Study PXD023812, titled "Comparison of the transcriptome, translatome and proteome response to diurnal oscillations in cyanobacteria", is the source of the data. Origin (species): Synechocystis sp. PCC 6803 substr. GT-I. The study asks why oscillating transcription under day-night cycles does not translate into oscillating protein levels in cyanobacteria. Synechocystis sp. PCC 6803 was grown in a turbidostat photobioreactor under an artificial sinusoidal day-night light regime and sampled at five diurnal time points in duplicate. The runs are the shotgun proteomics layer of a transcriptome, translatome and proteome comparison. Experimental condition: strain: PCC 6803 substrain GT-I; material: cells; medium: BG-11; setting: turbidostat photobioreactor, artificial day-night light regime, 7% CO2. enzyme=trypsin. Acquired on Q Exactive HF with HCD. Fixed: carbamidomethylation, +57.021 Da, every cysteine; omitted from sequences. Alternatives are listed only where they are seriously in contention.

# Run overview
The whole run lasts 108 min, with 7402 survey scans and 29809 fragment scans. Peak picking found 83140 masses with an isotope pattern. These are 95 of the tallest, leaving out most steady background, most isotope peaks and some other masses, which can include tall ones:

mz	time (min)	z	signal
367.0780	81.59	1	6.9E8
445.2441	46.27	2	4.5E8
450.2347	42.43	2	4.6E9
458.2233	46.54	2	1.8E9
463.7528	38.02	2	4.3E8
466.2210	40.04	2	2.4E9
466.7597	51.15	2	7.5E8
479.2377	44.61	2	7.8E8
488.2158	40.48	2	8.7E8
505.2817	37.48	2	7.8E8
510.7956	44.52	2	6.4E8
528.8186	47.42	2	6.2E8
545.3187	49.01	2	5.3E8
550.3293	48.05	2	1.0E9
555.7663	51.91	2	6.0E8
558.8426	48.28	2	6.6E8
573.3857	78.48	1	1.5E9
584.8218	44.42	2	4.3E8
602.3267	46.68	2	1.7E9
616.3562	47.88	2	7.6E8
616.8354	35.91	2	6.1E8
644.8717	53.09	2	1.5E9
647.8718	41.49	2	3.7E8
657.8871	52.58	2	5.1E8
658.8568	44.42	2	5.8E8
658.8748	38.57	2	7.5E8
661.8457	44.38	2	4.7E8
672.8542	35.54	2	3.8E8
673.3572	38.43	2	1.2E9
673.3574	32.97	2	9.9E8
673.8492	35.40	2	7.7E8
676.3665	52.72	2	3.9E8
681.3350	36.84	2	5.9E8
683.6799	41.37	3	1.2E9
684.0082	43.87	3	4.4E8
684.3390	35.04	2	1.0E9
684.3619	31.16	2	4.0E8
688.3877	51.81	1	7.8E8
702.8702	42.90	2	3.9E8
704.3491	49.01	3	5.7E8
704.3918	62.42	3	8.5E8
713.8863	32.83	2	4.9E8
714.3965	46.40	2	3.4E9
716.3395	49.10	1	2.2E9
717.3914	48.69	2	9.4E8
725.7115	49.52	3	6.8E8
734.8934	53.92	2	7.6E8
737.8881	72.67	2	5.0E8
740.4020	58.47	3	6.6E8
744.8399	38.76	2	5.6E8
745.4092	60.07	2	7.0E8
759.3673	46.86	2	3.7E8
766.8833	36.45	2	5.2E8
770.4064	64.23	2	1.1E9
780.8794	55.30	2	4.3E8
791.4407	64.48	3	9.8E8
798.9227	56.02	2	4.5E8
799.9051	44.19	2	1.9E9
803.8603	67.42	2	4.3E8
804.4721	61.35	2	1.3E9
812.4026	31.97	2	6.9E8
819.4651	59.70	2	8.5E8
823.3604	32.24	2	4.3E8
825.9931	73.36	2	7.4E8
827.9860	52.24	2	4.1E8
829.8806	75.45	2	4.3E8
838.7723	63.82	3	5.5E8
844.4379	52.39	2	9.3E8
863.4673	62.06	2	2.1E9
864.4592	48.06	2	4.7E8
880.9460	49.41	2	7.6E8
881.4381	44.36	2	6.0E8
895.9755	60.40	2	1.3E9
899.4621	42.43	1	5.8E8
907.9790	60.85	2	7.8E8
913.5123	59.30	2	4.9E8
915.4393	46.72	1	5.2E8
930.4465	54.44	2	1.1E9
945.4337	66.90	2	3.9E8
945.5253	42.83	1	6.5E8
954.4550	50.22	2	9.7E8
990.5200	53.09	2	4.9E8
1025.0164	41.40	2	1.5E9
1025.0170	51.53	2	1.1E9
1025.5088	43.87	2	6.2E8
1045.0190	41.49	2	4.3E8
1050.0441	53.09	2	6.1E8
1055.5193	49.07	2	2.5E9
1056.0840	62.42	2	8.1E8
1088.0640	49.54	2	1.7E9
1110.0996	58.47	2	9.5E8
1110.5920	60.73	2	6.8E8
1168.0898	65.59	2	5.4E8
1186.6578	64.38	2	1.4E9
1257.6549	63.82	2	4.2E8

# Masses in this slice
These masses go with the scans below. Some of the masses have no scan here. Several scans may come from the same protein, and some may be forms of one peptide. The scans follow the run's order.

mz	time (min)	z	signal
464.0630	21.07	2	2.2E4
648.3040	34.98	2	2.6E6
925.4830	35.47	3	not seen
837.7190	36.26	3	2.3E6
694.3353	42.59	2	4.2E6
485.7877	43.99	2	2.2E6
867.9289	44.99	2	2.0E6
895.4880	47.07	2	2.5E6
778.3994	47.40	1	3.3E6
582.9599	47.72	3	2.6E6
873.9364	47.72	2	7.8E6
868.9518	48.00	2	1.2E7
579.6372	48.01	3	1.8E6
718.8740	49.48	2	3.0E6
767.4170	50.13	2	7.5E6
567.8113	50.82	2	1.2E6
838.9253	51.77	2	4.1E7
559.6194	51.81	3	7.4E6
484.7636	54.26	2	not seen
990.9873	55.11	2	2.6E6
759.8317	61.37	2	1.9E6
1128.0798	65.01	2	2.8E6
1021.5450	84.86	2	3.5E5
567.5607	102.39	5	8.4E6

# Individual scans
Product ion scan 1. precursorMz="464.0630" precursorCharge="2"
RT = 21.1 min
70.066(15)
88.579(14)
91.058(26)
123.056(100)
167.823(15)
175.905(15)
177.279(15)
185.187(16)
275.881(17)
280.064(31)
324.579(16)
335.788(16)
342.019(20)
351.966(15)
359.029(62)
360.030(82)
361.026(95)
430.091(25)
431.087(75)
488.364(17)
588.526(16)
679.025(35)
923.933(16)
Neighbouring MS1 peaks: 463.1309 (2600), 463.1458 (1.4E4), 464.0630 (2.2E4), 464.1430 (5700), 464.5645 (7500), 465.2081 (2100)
Best candidate: unidentified

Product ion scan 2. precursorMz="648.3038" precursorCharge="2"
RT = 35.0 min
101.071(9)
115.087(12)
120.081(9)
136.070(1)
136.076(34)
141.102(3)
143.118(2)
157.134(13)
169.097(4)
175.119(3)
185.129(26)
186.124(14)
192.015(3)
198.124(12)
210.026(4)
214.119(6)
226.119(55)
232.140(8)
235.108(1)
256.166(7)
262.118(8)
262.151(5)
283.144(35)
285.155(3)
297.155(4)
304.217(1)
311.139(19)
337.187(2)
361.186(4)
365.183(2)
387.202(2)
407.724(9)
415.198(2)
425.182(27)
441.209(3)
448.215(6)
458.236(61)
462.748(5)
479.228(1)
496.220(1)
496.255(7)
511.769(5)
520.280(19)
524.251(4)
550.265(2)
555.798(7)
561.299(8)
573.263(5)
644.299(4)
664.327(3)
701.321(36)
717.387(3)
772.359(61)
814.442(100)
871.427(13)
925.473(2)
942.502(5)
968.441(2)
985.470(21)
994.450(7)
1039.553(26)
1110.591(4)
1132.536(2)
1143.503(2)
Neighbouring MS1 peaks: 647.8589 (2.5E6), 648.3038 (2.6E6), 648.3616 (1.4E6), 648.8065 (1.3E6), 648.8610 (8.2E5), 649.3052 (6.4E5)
Best candidate: YFNVAGADPEGR
Certainty: near certain, 99%
Competing matches: none
Source protein: UDP-glucose 4-epimerase (galE, P72903)
Annotation: 120.081 is Imm-F, 136.076 is Imm-Y, 175.119 is y1, 186.124 is int(NV-CO), 214.119 is int(NV), 232.140 is y2, 262.118 is int(FN), 283.144 is a2, 285.155 is int(NVA), 311.139 is b2, 361.186 is y3, 425.182 is b3, 441.209 is y4-NH3, 458.236 is y4, 496.255 is a4, 524.251 is b4, 573.263 is y5, 644.299 is y6, 701.321 is y7, 772.359 is y8, 871.427 is y9, 968.441 is y10-NH3, 985.470 is y10, 1132.536 is y11
Likely interfering peptide: ALAPQPGVLGESR, charge 2, m/z 647.86; its peaks: 185.129 is b2, 256.166 is b3, 262.151 is y2, 448.215 is y4, 561.299 is y5, 717.387 is y7, 814.442 is y8, 942.502 is y9, 1039.553 is y10, 1110.591 is y11

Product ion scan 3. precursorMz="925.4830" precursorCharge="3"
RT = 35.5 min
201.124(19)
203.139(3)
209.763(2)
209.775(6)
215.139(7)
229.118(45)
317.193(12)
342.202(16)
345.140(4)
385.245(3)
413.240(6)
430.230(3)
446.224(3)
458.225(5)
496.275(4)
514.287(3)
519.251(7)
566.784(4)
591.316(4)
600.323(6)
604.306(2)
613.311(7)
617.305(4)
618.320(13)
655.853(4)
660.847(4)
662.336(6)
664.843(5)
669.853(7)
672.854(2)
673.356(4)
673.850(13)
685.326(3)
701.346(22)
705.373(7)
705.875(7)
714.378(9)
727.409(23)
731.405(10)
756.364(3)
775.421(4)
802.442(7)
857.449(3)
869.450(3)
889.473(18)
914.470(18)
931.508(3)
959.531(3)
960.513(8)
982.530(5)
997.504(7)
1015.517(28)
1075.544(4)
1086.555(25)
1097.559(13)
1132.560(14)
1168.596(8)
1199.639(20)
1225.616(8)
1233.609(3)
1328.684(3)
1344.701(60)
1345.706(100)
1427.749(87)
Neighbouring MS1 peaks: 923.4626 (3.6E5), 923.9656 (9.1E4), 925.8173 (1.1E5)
Best candidate: no confident match

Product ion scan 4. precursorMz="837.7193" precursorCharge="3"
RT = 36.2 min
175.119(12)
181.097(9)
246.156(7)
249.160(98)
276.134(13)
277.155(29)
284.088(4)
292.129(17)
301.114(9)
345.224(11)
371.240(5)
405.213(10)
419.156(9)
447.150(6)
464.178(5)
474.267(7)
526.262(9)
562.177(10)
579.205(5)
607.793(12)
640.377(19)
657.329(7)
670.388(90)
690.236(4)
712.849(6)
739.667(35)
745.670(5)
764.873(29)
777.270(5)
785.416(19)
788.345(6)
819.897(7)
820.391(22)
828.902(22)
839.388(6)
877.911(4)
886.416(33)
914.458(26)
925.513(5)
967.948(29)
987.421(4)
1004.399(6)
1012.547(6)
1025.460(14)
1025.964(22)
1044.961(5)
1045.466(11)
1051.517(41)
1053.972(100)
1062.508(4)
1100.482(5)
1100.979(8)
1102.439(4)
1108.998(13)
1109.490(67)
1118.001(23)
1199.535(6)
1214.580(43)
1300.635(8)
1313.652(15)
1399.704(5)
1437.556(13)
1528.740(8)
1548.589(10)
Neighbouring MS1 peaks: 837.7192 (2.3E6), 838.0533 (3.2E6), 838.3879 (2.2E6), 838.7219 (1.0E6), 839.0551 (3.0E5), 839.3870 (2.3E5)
Best candidate: LYQGDYDQSQVYHEDPVEVAR
Certainty: near certain, 99%
Competing matches: none
Source protein: 1-(5-phosphoribosyl)-5-[(5-phosphoribosylamino)methylideneamino] imidazole-4-carboxamide isomerase (hisA, P74561)
Annotation: 175.119 is y1, 246.156 is y2, 249.160 is a2, 277.155 is b2, 292.129 is int(YQ), 301.114 is int(QGD), 345.224 is y3, 405.213 is b3, 464.178 is int(YQGD), 474.267 is y4, 526.262 is y9^2, 607.793 is y10^2, 657.329 is y11^2, 670.388 is y6, 712.849 is y12-NH3^2, 745.670 is y19^3, 764.873 is y13^2, 785.416 is y7, 819.897 is y14-H2O^2, 820.391 is y14-NH3^2, 828.902 is y14^2, 877.911 is y15-NH3^2, 886.416 is y15^2, 914.458 is y8, 967.948 is y16^2, 1025.460 is y17^2, 1025.964 is y17^2 13C, 1044.961 is y18-H2O^2, 1045.466 is y18-NH3^2, 1051.517 is y9, 1053.972 is y18^2, 1108.998 is y19-H2O^2, 1109.490 is y19-NH3^2, 1118.001 is y19^2, 1199.535 is y20^2, 1214.580 is y10, 1313.652 is y11, 1528.740 is y13

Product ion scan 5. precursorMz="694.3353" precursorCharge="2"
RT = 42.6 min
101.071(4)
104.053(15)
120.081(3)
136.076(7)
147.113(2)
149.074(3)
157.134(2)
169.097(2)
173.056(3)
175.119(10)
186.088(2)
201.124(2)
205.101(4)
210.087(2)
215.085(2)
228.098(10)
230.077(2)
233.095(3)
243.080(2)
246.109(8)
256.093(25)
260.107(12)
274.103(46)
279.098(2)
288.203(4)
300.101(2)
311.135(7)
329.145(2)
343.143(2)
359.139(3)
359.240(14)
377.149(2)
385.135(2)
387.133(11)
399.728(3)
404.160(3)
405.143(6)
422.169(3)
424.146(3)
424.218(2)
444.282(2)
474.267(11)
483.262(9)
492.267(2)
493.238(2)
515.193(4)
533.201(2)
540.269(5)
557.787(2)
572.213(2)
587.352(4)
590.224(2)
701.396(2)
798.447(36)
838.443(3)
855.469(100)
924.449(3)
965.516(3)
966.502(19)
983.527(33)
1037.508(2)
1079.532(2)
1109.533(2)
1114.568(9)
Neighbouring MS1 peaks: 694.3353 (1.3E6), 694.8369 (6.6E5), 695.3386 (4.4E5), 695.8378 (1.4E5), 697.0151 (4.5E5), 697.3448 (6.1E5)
Best candidate: DGTMQGPNLDALR
Certainty: near certain, 99%
Competing matches: none
Source protein: 1-(5-phosphoribosyl)-5-[(5-phosphoribosylamino)methylideneamino] imidazole-4-carboxamide isomerase (hisA, P74561)
Annotation: 101.071 is Imm-Q, 104.053 is Imm-M, 173.056 is b2, 175.119 is y1, 186.088 is int(QG), 205.101 is int(TM-CO), 215.085 is int(TM-H2O), 233.095 is int(TM), 246.109 is a3, 256.093 is b3-H2O, 260.107 is int(MQ), 274.103 is b3, 288.203 is y2, 359.240 is y3, 377.149 is a4, 387.133 is b4-H2O, 399.728 is y7^2, 405.143 is b4, 474.267 is y4, 483.262 is y9-H2O^2, 492.267 is y9^2, 515.193 is b5-H2O, 533.201 is b5, 557.787 is y10^2, 572.213 is b6-H2O, 587.352 is y5, 590.224 is b6, 701.396 is y6, 798.447 is y7, 838.443 is y8-NH3, 855.469 is y8, 965.516 is y9-H2O, 966.502 is y9-NH3, 983.527 is y9, 1114.568 is y10

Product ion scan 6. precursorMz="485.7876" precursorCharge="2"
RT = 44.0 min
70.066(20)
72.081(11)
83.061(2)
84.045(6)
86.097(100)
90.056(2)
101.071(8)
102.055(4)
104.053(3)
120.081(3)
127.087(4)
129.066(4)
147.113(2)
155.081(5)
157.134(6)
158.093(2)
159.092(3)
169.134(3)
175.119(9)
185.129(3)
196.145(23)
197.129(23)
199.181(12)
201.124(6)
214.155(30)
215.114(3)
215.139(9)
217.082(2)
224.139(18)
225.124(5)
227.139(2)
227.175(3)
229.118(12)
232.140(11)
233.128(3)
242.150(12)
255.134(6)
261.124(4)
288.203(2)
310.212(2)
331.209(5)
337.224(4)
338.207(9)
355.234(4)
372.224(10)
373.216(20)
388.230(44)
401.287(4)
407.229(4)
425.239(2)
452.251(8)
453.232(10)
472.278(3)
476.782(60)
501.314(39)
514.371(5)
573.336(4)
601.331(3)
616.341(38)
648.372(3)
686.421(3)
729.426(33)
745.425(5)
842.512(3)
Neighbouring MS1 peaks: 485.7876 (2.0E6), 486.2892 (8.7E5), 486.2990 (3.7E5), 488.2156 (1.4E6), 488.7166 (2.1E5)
Best candidate: QLLDLGVGR
Certainty: near certain, 99%
Competing matches: none
Source protein: 1-(5-phosphoribosyl)-5-[(5-phosphoribosylamino)methylideneamino] imidazole-4-carboxamide isomerase (hisA, P74561)
Annotation: 72.081 is Imm-V, 84.045 is Imm-Q-NH3, 86.097 is Imm-L/I, 101.071 is a1, 158.093 is y1-NH3, 175.119 is y1, 199.181 is int(LL-CO), 201.124 is int(LD-CO), 214.155 is a2, 215.114 is y2-NH3, 224.139 is b2-H2O, 225.124 is b2-NH3, 227.175 is int(LL), 229.118 is int(LD), 232.140 is y2, 242.150 is b2, 331.209 is y3, 337.224 is b3-H2O, 338.207 is b3-NH3, 355.234 is b3, 388.230 is y4, 452.251 is b4-H2O, 453.232 is b4-NH3, 476.782 is parent-H2O^2, 501.314 is y5, 616.341 is y6, 729.426 is y7, 842.512 is y8

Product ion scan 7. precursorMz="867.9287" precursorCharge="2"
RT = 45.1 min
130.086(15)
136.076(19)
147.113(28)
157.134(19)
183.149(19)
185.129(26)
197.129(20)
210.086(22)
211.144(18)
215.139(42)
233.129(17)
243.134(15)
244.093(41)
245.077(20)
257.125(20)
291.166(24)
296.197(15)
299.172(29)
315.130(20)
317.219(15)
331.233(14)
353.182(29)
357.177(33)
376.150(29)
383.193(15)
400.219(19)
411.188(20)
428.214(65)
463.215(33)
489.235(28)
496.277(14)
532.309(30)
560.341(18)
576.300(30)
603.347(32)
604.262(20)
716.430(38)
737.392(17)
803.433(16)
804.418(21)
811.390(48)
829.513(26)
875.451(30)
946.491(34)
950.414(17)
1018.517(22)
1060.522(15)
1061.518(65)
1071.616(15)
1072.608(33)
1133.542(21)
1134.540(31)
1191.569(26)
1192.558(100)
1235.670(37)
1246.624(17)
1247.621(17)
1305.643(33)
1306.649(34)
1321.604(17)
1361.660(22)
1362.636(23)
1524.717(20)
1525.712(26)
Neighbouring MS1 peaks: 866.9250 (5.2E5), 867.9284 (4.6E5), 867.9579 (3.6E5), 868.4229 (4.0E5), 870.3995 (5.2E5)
Best candidate: IPYDLDSQQVLGDGSK
Certainty: near certain, 99%
Competing matches: none
Source protein: Cytochrome f (petA, P26287)
Annotation: 130.086 is y1-NH3, 136.076 is Imm-Y, 147.113 is y1, 183.149 is a2, 211.144 is b2, 291.166 is y3, 376.150 is int(PYD), 463.215 is y5, 489.235 is b4, 576.300 is y6, 604.262 is int(PYDLD), 803.433 is y8, 811.390 is y15^2, 1018.517 is y10, 1133.542 is y11, 1246.624 is y12, 1247.621 is y12 13C, 1361.660 is y13, 1524.717 is y14, 1525.712 is y14 13C
Likely interfering peptide: EIQQYNQILASQGLK, charge 2, m/z 866.97; its peaks: 243.134 is b2, 317.219 is y3, 532.309 is y5, 603.347 is y6, 716.430 is y7, 829.513 is y8, 1071.616 is y10

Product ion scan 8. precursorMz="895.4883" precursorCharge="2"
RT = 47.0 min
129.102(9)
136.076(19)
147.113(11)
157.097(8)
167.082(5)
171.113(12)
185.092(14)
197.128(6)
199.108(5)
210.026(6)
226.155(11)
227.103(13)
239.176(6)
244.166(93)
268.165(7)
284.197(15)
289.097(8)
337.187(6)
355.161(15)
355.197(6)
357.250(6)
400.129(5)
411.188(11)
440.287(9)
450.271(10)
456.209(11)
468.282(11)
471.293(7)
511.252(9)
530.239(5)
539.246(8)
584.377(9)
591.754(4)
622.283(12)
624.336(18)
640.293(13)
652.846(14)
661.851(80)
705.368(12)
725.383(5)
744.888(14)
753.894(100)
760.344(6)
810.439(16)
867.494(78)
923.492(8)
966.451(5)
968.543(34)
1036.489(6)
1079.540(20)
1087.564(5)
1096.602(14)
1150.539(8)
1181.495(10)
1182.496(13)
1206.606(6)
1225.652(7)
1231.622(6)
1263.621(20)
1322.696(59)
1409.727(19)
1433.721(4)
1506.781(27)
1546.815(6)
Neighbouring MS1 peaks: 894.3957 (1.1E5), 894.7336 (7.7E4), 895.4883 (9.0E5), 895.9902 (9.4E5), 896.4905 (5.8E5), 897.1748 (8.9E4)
Best candidate: IGLPSPEQTPGEINIPK
Certainty: near certain, 99%
Competing matches: none
Source protein: Sll0867 protein (sll0867, P73573)
Annotation: 129.102 is y1-H2O, 147.113 is y1, 157.097 is int(PS-CO), 167.082 is int(PS-H2O), 171.113 is b2, 185.092 is int(PS), 199.108 is int(TP), 226.155 is y2-H2O, 227.103 is int(PE), 244.166 is y2, 268.165 is int(GLP), 284.197 is b3, 355.161 is int(PEQ), 355.197 is int(GLPS), 357.250 is y3, 411.188 is int(PSPE), 440.287 is a5, 450.271 is b5-H2O, 456.209 is int(PEQT), 468.282 is b5, 471.293 is y4, 511.252 is int(PGEIN), 539.246 is int(PSPEQ), 584.377 is y5, 624.336 is int(PGEINI), 640.293 is int(PSPEQT), 652.846 is y12-H2O^2, 661.851 is y12^2, 705.368 is y13^2, 744.888 is y14-H2O^2, 753.894 is y14^2, 810.439 is y15^2, 867.494 is y8, 923.492 is b9, 968.543 is y9, 1096.602 is y10, 1206.606 is b12, 1225.652 is y11, 1322.696 is y12, 1409.727 is y13, 1433.721 is b14, 1506.781 is y14, 1546.815 is b15

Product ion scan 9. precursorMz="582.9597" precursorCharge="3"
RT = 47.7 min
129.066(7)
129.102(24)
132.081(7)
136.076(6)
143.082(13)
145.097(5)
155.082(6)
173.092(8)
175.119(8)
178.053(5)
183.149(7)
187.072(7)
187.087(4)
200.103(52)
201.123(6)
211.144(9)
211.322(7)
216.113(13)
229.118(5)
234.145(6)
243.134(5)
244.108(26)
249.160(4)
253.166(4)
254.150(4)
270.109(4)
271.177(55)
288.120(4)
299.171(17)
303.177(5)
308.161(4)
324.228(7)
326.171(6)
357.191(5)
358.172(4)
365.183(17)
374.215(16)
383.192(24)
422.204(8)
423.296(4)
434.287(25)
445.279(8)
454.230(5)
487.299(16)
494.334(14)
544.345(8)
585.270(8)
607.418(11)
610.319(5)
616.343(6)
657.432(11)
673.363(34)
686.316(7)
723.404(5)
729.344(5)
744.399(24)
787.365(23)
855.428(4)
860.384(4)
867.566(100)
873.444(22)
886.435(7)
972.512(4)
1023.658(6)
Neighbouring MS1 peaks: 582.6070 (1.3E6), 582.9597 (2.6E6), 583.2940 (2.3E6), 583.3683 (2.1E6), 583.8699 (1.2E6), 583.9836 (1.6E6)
Best candidate: GWLETSTVEAGELAQR
Certainty: near certain, 99%
Competing matches: none
Source protein: 1-(5-phosphoribosyl)-5-[(5-phosphoribosylamino)methylideneamino] imidazole-4-carboxamide isomerase (hisA, P74561)
Annotation: 175.119 is y1, 216.113 is a2, 244.108 is b2, 303.177 is y2, 357.191 is b3, 374.215 is y3, 487.299 is y4, 616.343 is y5, 673.363 is y6, 744.399 is y7, 855.428 is y8-H2O, 873.444 is y8, 972.512 is y9
Likely interfering peptide: AAGVPLIVAINK, charge 2, m/z 583.37; its peaks: 143.082 is b2, 200.103 is b3, 299.171 is b4, 445.279 is y4, 544.345 is y5, 657.432 is y6, 867.566 is y8, 1023.658 is y10

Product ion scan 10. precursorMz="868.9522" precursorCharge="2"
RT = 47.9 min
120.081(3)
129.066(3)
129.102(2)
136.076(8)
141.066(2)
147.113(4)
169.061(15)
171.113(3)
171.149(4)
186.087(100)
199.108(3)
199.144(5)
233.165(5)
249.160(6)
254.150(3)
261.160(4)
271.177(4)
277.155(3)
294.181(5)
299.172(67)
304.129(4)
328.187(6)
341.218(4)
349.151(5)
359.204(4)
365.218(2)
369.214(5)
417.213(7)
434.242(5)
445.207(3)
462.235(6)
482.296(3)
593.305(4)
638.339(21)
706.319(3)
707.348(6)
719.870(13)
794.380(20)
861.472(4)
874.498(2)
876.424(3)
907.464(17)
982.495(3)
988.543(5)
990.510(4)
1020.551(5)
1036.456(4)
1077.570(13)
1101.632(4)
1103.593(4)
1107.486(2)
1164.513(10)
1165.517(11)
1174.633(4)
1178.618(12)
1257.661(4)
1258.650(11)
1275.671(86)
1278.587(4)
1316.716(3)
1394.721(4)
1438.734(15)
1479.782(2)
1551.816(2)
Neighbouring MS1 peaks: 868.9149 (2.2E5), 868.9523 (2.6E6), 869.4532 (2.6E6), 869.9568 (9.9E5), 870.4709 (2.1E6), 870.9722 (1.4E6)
Best candidate: GQIYPTGLLSNNNAFK
Certainty: near certain, 99%
Competing matches: none
Source protein: Cytochrome f (petA, P26287)
Annotation: 120.081 is Imm-F, 129.102 is y1-H2O, 136.076 is Imm-Y, 147.113 is y1, 169.061 is b2-NH3, 171.113 is int(GL), 186.087 is b2, 199.108 is int(PT), 271.177 is a3, 277.155 is y2-NH3, 294.181 is y2, 299.172 is b3, 365.218 is y3, 369.214 is int(PTGL), 434.242 is a4, 445.207 is b4-NH3, 462.235 is b4, 482.296 is int(PTGLL), 593.305 is y5, 638.339 is y12^2, 707.348 is y6, 719.870 is y13^2, 794.380 is y7, 907.464 is y8, 1020.551 is y9, 1077.570 is y10, 1178.618 is y11, 1257.661 is y12-H2O, 1258.650 is b12, 1275.671 is y12, 1438.734 is y13, 1551.816 is y14

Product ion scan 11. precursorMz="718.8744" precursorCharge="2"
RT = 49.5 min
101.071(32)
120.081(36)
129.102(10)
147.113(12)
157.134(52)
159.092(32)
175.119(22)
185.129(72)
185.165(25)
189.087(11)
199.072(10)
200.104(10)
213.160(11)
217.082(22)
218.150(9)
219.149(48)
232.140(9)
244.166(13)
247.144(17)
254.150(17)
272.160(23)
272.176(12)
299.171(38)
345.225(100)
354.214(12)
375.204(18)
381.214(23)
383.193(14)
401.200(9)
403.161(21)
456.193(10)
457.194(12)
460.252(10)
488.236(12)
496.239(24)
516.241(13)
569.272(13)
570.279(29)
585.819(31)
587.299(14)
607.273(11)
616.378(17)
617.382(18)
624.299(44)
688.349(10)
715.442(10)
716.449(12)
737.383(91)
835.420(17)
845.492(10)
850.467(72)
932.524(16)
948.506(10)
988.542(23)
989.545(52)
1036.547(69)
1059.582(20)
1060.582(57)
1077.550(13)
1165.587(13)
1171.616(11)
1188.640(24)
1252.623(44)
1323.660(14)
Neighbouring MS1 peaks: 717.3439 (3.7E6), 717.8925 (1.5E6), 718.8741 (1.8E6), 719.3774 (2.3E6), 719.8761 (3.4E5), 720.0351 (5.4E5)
Best candidate: LASEWIIQDYAK
Certainty: near certain, 99%
Competing matches: none
Source protein: UDP-glucose 4-epimerase (galE, P72903)
Annotation: 101.071 is Imm-Q, 129.102 is y1-H2O, 147.113 is y1, 157.134 is a2, 159.092 is Imm-W, 185.129 is b2, 189.087 is int(SE-CO), 199.072 is int(SE-H2O), 217.082 is int(SE), 218.150 is y2, 244.166 is a3, 254.150 is b3-H2O, 272.160 is b3, 381.214 is y3, 383.193 is b4-H2O, 401.200 is b4, 403.161 is int(SEW), 496.239 is y4, 569.272 is b5-H2O, 607.273 is y5-NH3, 624.299 is y5, 737.383 is y6, 850.467 is y7, 1036.547 is y8, 1165.587 is y9, 1252.623 is y10, 1323.660 is y11

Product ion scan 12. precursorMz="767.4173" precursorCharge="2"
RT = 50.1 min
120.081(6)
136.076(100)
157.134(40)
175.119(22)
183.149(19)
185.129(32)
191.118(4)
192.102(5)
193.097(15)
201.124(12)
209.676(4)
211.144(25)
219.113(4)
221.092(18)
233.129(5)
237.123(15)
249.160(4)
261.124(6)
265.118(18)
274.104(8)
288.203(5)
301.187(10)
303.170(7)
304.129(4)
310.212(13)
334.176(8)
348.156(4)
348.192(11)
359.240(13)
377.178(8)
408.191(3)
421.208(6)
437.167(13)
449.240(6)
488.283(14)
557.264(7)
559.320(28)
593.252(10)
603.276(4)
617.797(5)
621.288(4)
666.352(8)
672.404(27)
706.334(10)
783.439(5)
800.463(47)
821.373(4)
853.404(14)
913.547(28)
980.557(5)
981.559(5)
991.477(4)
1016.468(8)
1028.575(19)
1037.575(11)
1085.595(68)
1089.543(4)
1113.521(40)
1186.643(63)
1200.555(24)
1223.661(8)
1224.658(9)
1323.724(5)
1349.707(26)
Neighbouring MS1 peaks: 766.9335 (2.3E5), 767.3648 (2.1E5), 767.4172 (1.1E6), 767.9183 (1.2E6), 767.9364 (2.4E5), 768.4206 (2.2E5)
Best candidate: ALYTGDIQLAEAIR
Certainty: near certain, 99%
Competing matches: none
Source protein: 1-(5-phosphoribosyl)-5-[(5-phosphoribosylamino)methylideneamino] imidazole-4-carboxamide isomerase (hisA, P74561)
Annotation: 136.076 is Imm-Y, 157.134 is a2, 175.119 is y1, 185.129 is b2, 237.123 is int(YT-CO), 265.118 is int(YT), 274.104 is int(TGD), 288.203 is y2, 348.192 is b3, 359.240 is y3, 437.167 is int(YTGD), 449.240 is b4, 488.283 is y4, 559.320 is y5, 603.276 is b6-H2O, 621.288 is b6, 666.352 is y12-H2O^2, 672.404 is y6, 783.439 is y7-NH3, 800.463 is y7, 913.547 is y8, 1028.575 is y9, 1085.595 is y10, 1186.643 is y11, 1349.707 is y12
Likely interfering peptide: GYISPYFITDSDR, charge 2, m/z 767.36; its peaks: 221.092 is b2, 334.176 is b3, 377.178 is y3, 421.208 is b4, 593.252 is y5, 706.334 is y6, 853.404 is y7, 1016.468 is y8, 1113.521 is y9, 1200.555 is y10

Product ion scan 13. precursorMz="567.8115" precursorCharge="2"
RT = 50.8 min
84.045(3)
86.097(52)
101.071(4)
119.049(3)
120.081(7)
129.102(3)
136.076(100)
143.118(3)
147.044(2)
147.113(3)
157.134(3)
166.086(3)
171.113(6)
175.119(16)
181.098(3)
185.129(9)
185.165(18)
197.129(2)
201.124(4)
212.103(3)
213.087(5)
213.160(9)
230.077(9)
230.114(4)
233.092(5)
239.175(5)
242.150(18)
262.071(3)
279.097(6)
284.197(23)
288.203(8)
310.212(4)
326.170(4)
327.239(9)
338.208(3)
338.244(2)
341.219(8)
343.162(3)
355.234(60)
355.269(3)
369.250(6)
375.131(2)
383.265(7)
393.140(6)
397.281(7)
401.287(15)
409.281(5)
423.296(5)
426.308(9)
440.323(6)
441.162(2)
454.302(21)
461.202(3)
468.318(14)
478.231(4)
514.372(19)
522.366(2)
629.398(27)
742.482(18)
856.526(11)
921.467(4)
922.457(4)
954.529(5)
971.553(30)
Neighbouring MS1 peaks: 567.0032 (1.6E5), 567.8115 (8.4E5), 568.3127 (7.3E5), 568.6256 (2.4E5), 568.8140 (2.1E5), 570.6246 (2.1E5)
Best candidate: YN[Deamidated]NLDIILR
Certainty: near certain, 99%
Competing matches: none
Source protein: UDP-glucose 4-epimerase (galE, P72903)
Annotation: 86.097 is Imm-L/I, 136.076 is Imm-Y, 175.119 is y1, 230.077 is int(N[Deamidated]N), 262.071 is b2-NH3, 279.097 is b2, 288.203 is y2, 343.162 is int(N[Deamidated]NL), 375.131 is b3-H2O, 393.140 is b3, 401.287 is y3, 514.372 is y4, 629.398 is y5, 742.482 is y6, 856.526 is y7, 954.529 is y8-NH3, 971.553 is y8

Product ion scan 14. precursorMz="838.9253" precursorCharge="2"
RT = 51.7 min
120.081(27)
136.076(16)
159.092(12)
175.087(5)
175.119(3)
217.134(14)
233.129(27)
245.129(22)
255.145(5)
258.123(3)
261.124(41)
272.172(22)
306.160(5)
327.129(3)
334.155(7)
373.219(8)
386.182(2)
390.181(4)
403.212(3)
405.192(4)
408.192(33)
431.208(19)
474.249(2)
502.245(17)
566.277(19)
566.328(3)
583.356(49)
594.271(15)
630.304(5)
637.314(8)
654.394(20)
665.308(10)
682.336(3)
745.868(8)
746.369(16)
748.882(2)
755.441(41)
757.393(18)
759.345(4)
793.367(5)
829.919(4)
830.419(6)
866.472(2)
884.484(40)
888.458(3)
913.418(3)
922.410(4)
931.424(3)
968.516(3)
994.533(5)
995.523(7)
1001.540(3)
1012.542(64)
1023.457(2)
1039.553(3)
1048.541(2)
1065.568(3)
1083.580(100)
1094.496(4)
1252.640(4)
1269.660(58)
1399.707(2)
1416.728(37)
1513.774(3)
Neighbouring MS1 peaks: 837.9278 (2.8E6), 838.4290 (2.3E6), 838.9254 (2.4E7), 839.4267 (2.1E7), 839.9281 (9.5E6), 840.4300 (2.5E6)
Best candidate: YPFWAQETAPLTPR
Certainty: near certain, 99%
Competing matches: none
Source protein: Cytochrome f (petA, P26287)
Annotation: 120.081 is Imm-F, 136.076 is Imm-Y, 159.092 is Imm-W, 175.119 is y1, 217.134 is int(PF-CO), 233.129 is a2, 245.129 is int(PF), 255.145 is y2-NH3, 258.123 is int(WA), 261.124 is b2, 272.172 is y2, 306.160 is int(FW-CO), 334.155 is int(FW), 373.219 is y3, 386.182 is int(WAQ), 390.181 is b3-H2O, 405.192 is int(FWA), 408.192 is b3, 431.208 is int(PFW), 502.245 is int(PFWA), 566.277 is a4, 566.328 is y5-NH3, 583.356 is y5, 594.271 is b4, 630.304 is int(PFWAQ), 637.314 is a5, 654.394 is y6, 665.308 is b5, 748.882 is y13-NH3^2, 755.441 is y7, 757.393 is y13^2, 759.345 is int(PFWAQE), 793.367 is b6, 829.919 is parent-H2O^2, 830.419 is parent-NH3^2, 866.472 is y8-H2O, 884.484 is y8, 922.410 is b7, 994.533 is y9-H2O, 995.523 is y9-NH3, 1012.542 is y9, 1023.457 is b8, 1065.568 is y10-H2O, 1083.580 is y10, 1094.496 is b9, 1252.640 is y11-NH3, 1269.660 is y11, 1399.707 is y12-NH3, 1416.728 is y12, 1513.774 is y13

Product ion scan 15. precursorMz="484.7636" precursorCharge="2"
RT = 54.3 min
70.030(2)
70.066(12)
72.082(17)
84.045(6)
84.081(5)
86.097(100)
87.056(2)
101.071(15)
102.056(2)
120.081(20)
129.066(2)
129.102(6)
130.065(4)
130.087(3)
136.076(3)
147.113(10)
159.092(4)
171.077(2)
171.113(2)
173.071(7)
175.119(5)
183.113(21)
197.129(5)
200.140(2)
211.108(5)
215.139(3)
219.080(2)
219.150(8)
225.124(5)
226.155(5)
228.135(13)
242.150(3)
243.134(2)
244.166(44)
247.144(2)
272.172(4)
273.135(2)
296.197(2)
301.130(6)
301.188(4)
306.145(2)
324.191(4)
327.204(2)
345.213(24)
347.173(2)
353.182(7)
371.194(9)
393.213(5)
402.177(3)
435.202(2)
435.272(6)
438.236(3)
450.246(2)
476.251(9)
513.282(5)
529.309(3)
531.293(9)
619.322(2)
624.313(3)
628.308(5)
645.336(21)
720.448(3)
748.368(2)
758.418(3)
Best candidate: [Gln->pyro-Glu]-QVLNWTPK
Certainty: near certain, 99%
Competing matches: none
Source protein: UDP-glucose 4-epimerase (galE, P72903)
Annotation: 70.066 is Imm-P, 72.082 is Imm-V, 84.045 is a1, 84.081 is Imm-K-NH3, 86.097 is Imm-L/I, 87.056 is Imm-N, 101.071 is Imm-Q, 129.102 is y1-H2O, 130.087 is y1-NH3, 147.113 is y1, 159.092 is Imm-W, 183.113 is a2, 200.140 is int(LN-CO), 211.108 is b2, 226.155 is y2-H2O, 228.135 is int(LN), 244.166 is y2, 273.135 is int(NW-CO), 296.197 is a3, 301.130 is int(NW), 324.191 is b3, 327.204 is y3-H2O, 345.213 is y3, 402.177 is int(NWT), 438.236 is b4, 476.251 is parent-NH3^2, 513.282 is y4-H2O, 531.293 is y4, 624.313 is b5, 628.308 is y5-NH3, 645.336 is y5, 758.418 is y6

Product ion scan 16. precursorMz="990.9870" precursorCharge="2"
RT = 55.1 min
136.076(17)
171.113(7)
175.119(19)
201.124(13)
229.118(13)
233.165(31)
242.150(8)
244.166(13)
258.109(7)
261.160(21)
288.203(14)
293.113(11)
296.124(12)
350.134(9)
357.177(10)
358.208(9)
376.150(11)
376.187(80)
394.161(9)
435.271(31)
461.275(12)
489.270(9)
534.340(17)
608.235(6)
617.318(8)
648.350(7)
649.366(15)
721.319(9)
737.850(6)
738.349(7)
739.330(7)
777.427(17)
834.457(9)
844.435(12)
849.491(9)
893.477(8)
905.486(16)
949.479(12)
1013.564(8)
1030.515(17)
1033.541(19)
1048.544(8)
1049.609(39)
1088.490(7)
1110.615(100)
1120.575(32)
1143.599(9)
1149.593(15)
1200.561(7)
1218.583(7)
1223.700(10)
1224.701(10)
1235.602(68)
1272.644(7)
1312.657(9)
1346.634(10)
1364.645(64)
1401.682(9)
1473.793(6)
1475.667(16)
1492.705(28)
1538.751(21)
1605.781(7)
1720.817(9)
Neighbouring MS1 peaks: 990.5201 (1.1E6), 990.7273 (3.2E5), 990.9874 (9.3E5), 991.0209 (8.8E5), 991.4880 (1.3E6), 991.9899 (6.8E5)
Best candidate: FLDLQEN[Deamidated]SQQQDVFLR
Certainty: near certain, 99%
Competing matches: none
Source protein: Slr0909 protein (slr0909, Q55375)
Annotation: 175.119 is y1, 201.124 is int(LD-CO), 229.118 is int(LD), 233.165 is a2, 242.150 is int(LQ), 258.109 is int(QE), 261.160 is b2, 288.203 is y2, 357.177 is int(DLQ), 376.187 is b3, 435.271 is y3, 461.275 is a4, 489.270 is b4, 534.340 is y4, 649.366 is y5, 737.850 is y12-H2O^2, 738.349 is y12-NH3^2, 777.427 is y6, 905.486 is y7, 1033.541 is y8, 1120.575 is y9, 1218.583 is y10-NH3, 1235.602 is y10, 1346.634 is y11-H2O, 1364.645 is y11, 1475.667 is y12-NH3, 1492.705 is y12, 1605.781 is y13, 1720.817 is y14

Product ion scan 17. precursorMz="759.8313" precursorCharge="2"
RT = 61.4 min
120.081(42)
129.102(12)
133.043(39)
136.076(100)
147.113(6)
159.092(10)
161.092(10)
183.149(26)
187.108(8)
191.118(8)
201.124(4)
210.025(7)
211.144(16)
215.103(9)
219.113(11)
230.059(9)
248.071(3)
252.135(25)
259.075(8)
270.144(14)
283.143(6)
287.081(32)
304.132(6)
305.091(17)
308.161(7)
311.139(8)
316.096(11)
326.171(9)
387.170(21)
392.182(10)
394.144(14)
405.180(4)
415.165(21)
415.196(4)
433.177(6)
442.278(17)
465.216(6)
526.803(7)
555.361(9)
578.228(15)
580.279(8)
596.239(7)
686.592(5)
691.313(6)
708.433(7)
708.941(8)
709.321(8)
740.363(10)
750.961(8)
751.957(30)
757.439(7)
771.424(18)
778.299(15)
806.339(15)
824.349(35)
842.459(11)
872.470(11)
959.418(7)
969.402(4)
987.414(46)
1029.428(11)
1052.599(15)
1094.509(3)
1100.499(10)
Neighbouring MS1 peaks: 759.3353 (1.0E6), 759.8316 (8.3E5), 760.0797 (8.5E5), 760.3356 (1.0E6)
Best candidate: WCNSVMPATYFAA isolated at M+1
Certainty: long shot, 30%
Competing matches: none
Source protein: Slr0909 protein (slr0909, Q55375), if the peptide is right
Annotation: 120.081 is Imm-F, 133.043 is Imm-C(cam), 136.076 is Imm-Y, 159.092 is Imm-W, 161.092 is y2, 252.135 is int(PAT-H2O), 270.144 is int(PAT), 308.161 is y3, 580.279 is int(PATYF), 740.363 is y7, 778.299 is b6, 1029.428 is b9-H2O

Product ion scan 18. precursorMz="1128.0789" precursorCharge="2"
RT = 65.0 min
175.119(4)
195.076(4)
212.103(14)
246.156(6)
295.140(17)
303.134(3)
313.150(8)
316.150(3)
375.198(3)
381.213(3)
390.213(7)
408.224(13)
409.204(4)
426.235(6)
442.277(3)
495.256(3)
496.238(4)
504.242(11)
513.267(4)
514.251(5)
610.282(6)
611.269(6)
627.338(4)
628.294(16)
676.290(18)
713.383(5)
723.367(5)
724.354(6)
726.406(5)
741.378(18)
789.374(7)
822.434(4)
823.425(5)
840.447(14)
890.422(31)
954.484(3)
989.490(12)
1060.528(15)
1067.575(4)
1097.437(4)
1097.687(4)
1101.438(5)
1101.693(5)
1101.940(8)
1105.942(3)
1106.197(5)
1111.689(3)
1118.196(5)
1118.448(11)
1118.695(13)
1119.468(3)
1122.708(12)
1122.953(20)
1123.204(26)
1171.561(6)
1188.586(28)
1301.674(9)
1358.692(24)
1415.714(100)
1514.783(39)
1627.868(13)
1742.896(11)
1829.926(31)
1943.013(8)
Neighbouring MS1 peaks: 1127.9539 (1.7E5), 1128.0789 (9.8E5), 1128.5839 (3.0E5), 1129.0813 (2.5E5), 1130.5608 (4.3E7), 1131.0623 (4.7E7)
Best candidate: NPTLSDLVGGIQAVTLGDEEAR
Certainty: near certain, 99%
Competing matches: none
Source protein: Ycf45 protein (ycf45, P72964)
Annotation: 175.119 is y1, 195.076 is b2-NH3, 212.103 is b2, 246.156 is y2, 295.140 is b3-H2O, 313.150 is b3, 316.150 is int(LSD), 375.198 is y3, 408.224 is b4-H2O, 409.204 is b4-NH3, 426.235 is b4, 495.256 is b5-H2O, 496.238 is b5-NH3, 504.242 is y4, 513.267 is b5, 514.251 is int(PTLSD), 610.282 is b6-H2O, 611.269 is b6-NH3, 627.338 is int(PTLSDL), 628.294 is b6, 676.290 is y6, 713.383 is a7, 723.367 is b7-H2O, 724.354 is b7-NH3, 741.378 is b7, 789.374 is y7, 822.434 is b8-H2O, 823.425 is b8-NH3, 840.447 is b8, 890.422 is y8, 954.484 is b10, 989.490 is y9, 1060.528 is y10, 1067.575 is b11, 1171.561 is y11-NH3, 1188.586 is y11, 1301.674 is y12, 1358.692 is y13, 1415.714 is y14, 1514.783 is y15, 1627.868 is y16, 1742.896 is y17, 1829.926 is y18, 1943.013 is y19

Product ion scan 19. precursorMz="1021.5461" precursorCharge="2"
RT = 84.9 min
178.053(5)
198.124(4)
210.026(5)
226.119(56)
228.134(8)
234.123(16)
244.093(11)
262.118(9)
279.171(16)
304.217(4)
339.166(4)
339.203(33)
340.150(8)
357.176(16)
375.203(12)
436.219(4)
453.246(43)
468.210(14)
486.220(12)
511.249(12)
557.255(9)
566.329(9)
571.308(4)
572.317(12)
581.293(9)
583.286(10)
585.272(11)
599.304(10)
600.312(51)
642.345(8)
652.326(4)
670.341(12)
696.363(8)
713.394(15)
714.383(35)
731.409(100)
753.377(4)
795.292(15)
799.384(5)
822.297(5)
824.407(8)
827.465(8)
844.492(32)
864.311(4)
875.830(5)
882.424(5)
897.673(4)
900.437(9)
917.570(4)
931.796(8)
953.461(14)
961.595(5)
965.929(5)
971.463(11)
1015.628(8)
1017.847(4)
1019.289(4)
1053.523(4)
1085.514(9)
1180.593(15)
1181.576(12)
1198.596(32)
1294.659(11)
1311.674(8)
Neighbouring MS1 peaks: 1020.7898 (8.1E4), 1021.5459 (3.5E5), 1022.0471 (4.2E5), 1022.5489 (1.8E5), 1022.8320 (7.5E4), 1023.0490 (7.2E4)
Best candidate: ELDQLAETANILPQLNFL
Certainty: near certain, 99%
Competing matches: none
Source protein: Slr2103 protein (slr2103, P73931)
Annotation: 198.124 is int(PQ-CO), 226.119 is int(PQ), 228.134 is int(NI), 234.123 is int(NF-CO), 244.093 is int(DQ), 262.118 is int(NF), 279.171 is y2, 339.203 is int(LPQ), 340.150 is b3-H2O, 357.176 is int(LDQ), 375.203 is y3-H2O, 453.246 is int(PQLN), 468.210 is b4-H2O, 486.220 is b4, 571.308 is a5, 581.293 is b5-H2O, 599.304 is b5, 600.312 is int(PQLNF), 642.345 is a6, 652.326 is b6-H2O, 670.341 is b6, 714.383 is y6-NH3, 731.409 is y6, 799.384 is b7, 827.465 is y7-NH3, 844.492 is y7, 882.424 is b8-H2O, 900.437 is b8, 953.461 is b9-H2O, 971.463 is b9, 1085.514 is b10, 1180.593 is b11-H2O, 1181.576 is b11-NH3, 1198.596 is b11, 1294.659 is b12-NH3, 1311.674 is b12

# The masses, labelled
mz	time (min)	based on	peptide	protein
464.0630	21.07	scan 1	unknown	-
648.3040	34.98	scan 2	YFNVAGADPEGR	galE
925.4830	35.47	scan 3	unknown	-
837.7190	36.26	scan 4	LYQGDYDQSQVYHEDPVEVAR	hisA
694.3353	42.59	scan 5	DGTMQGPNLDALR	hisA
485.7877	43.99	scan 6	QLLDLGVGR	hisA
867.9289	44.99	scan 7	IPYDLDSQQVLGDGSK	petA
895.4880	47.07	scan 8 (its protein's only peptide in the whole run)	IGLPSPEQTPGEINIPK	Sll0867 protein (P73573) (rests on one peptide)
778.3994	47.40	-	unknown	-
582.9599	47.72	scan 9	GWLETSTVEAGELAQR	hisA
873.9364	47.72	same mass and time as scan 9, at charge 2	GWLETSTVEAGELAQR	hisA
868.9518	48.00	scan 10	GQIYPTGLLSNNNAFK	petA
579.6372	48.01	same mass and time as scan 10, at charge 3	GQIYPTGLLSNNNAFK	petA
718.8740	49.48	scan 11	LASEWIIQDYAK	galE
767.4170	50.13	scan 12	ALYTGDIQLAEAIR	hisA
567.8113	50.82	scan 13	YN[Deamidated]NLDIILR	galE
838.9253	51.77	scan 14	YPFWAQETAPLTPR	petA
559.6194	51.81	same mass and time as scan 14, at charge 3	YPFWAQETAPLTPR	petA
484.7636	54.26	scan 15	[Gln->pyro-Glu]-QVLNWTPK	galE
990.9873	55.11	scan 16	FLDLQEN[Deamidated]SQQQDVFLR	Slr0909 protein (Q55375)
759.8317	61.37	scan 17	WCNSVMPATYFAA isolated at M+1 (only a guess)	Slr0909 protein (Q55375), if the peptide is right
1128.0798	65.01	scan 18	NPTLSDLVGGIQAVTLGDEEAR	ycf45
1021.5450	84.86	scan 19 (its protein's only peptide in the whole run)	ELDQLAETANILPQLNFL	Slr2103 protein (P73931) (rests on one peptide)
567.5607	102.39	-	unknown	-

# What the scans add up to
- Scans 2, 11, 13 and 15: 4 peptides of UDP-glucose 4-epimerase (galE, P72903). These scans cover residues 151-162, 173-184 and 303-319 of its 340 residues.
- Scans 4, 5, 6, 9 and 12: 5 peptides of 1-(5-phosphoribosyl)-5-[(5-phosphoribosylamino)methylideneamino] imidazole-4-carboxamide isomerase (hisA, P74561). These scans cover residues 17-37, 91-99, 139-154, 171-183 and 224-237 of its 256 residues.
- Scans 7, 10 and 14: 3 peptides of Cytochrome f (petA, P26287). These scans cover residues 45-58, 96-111 and 202-217 of its 328 residues.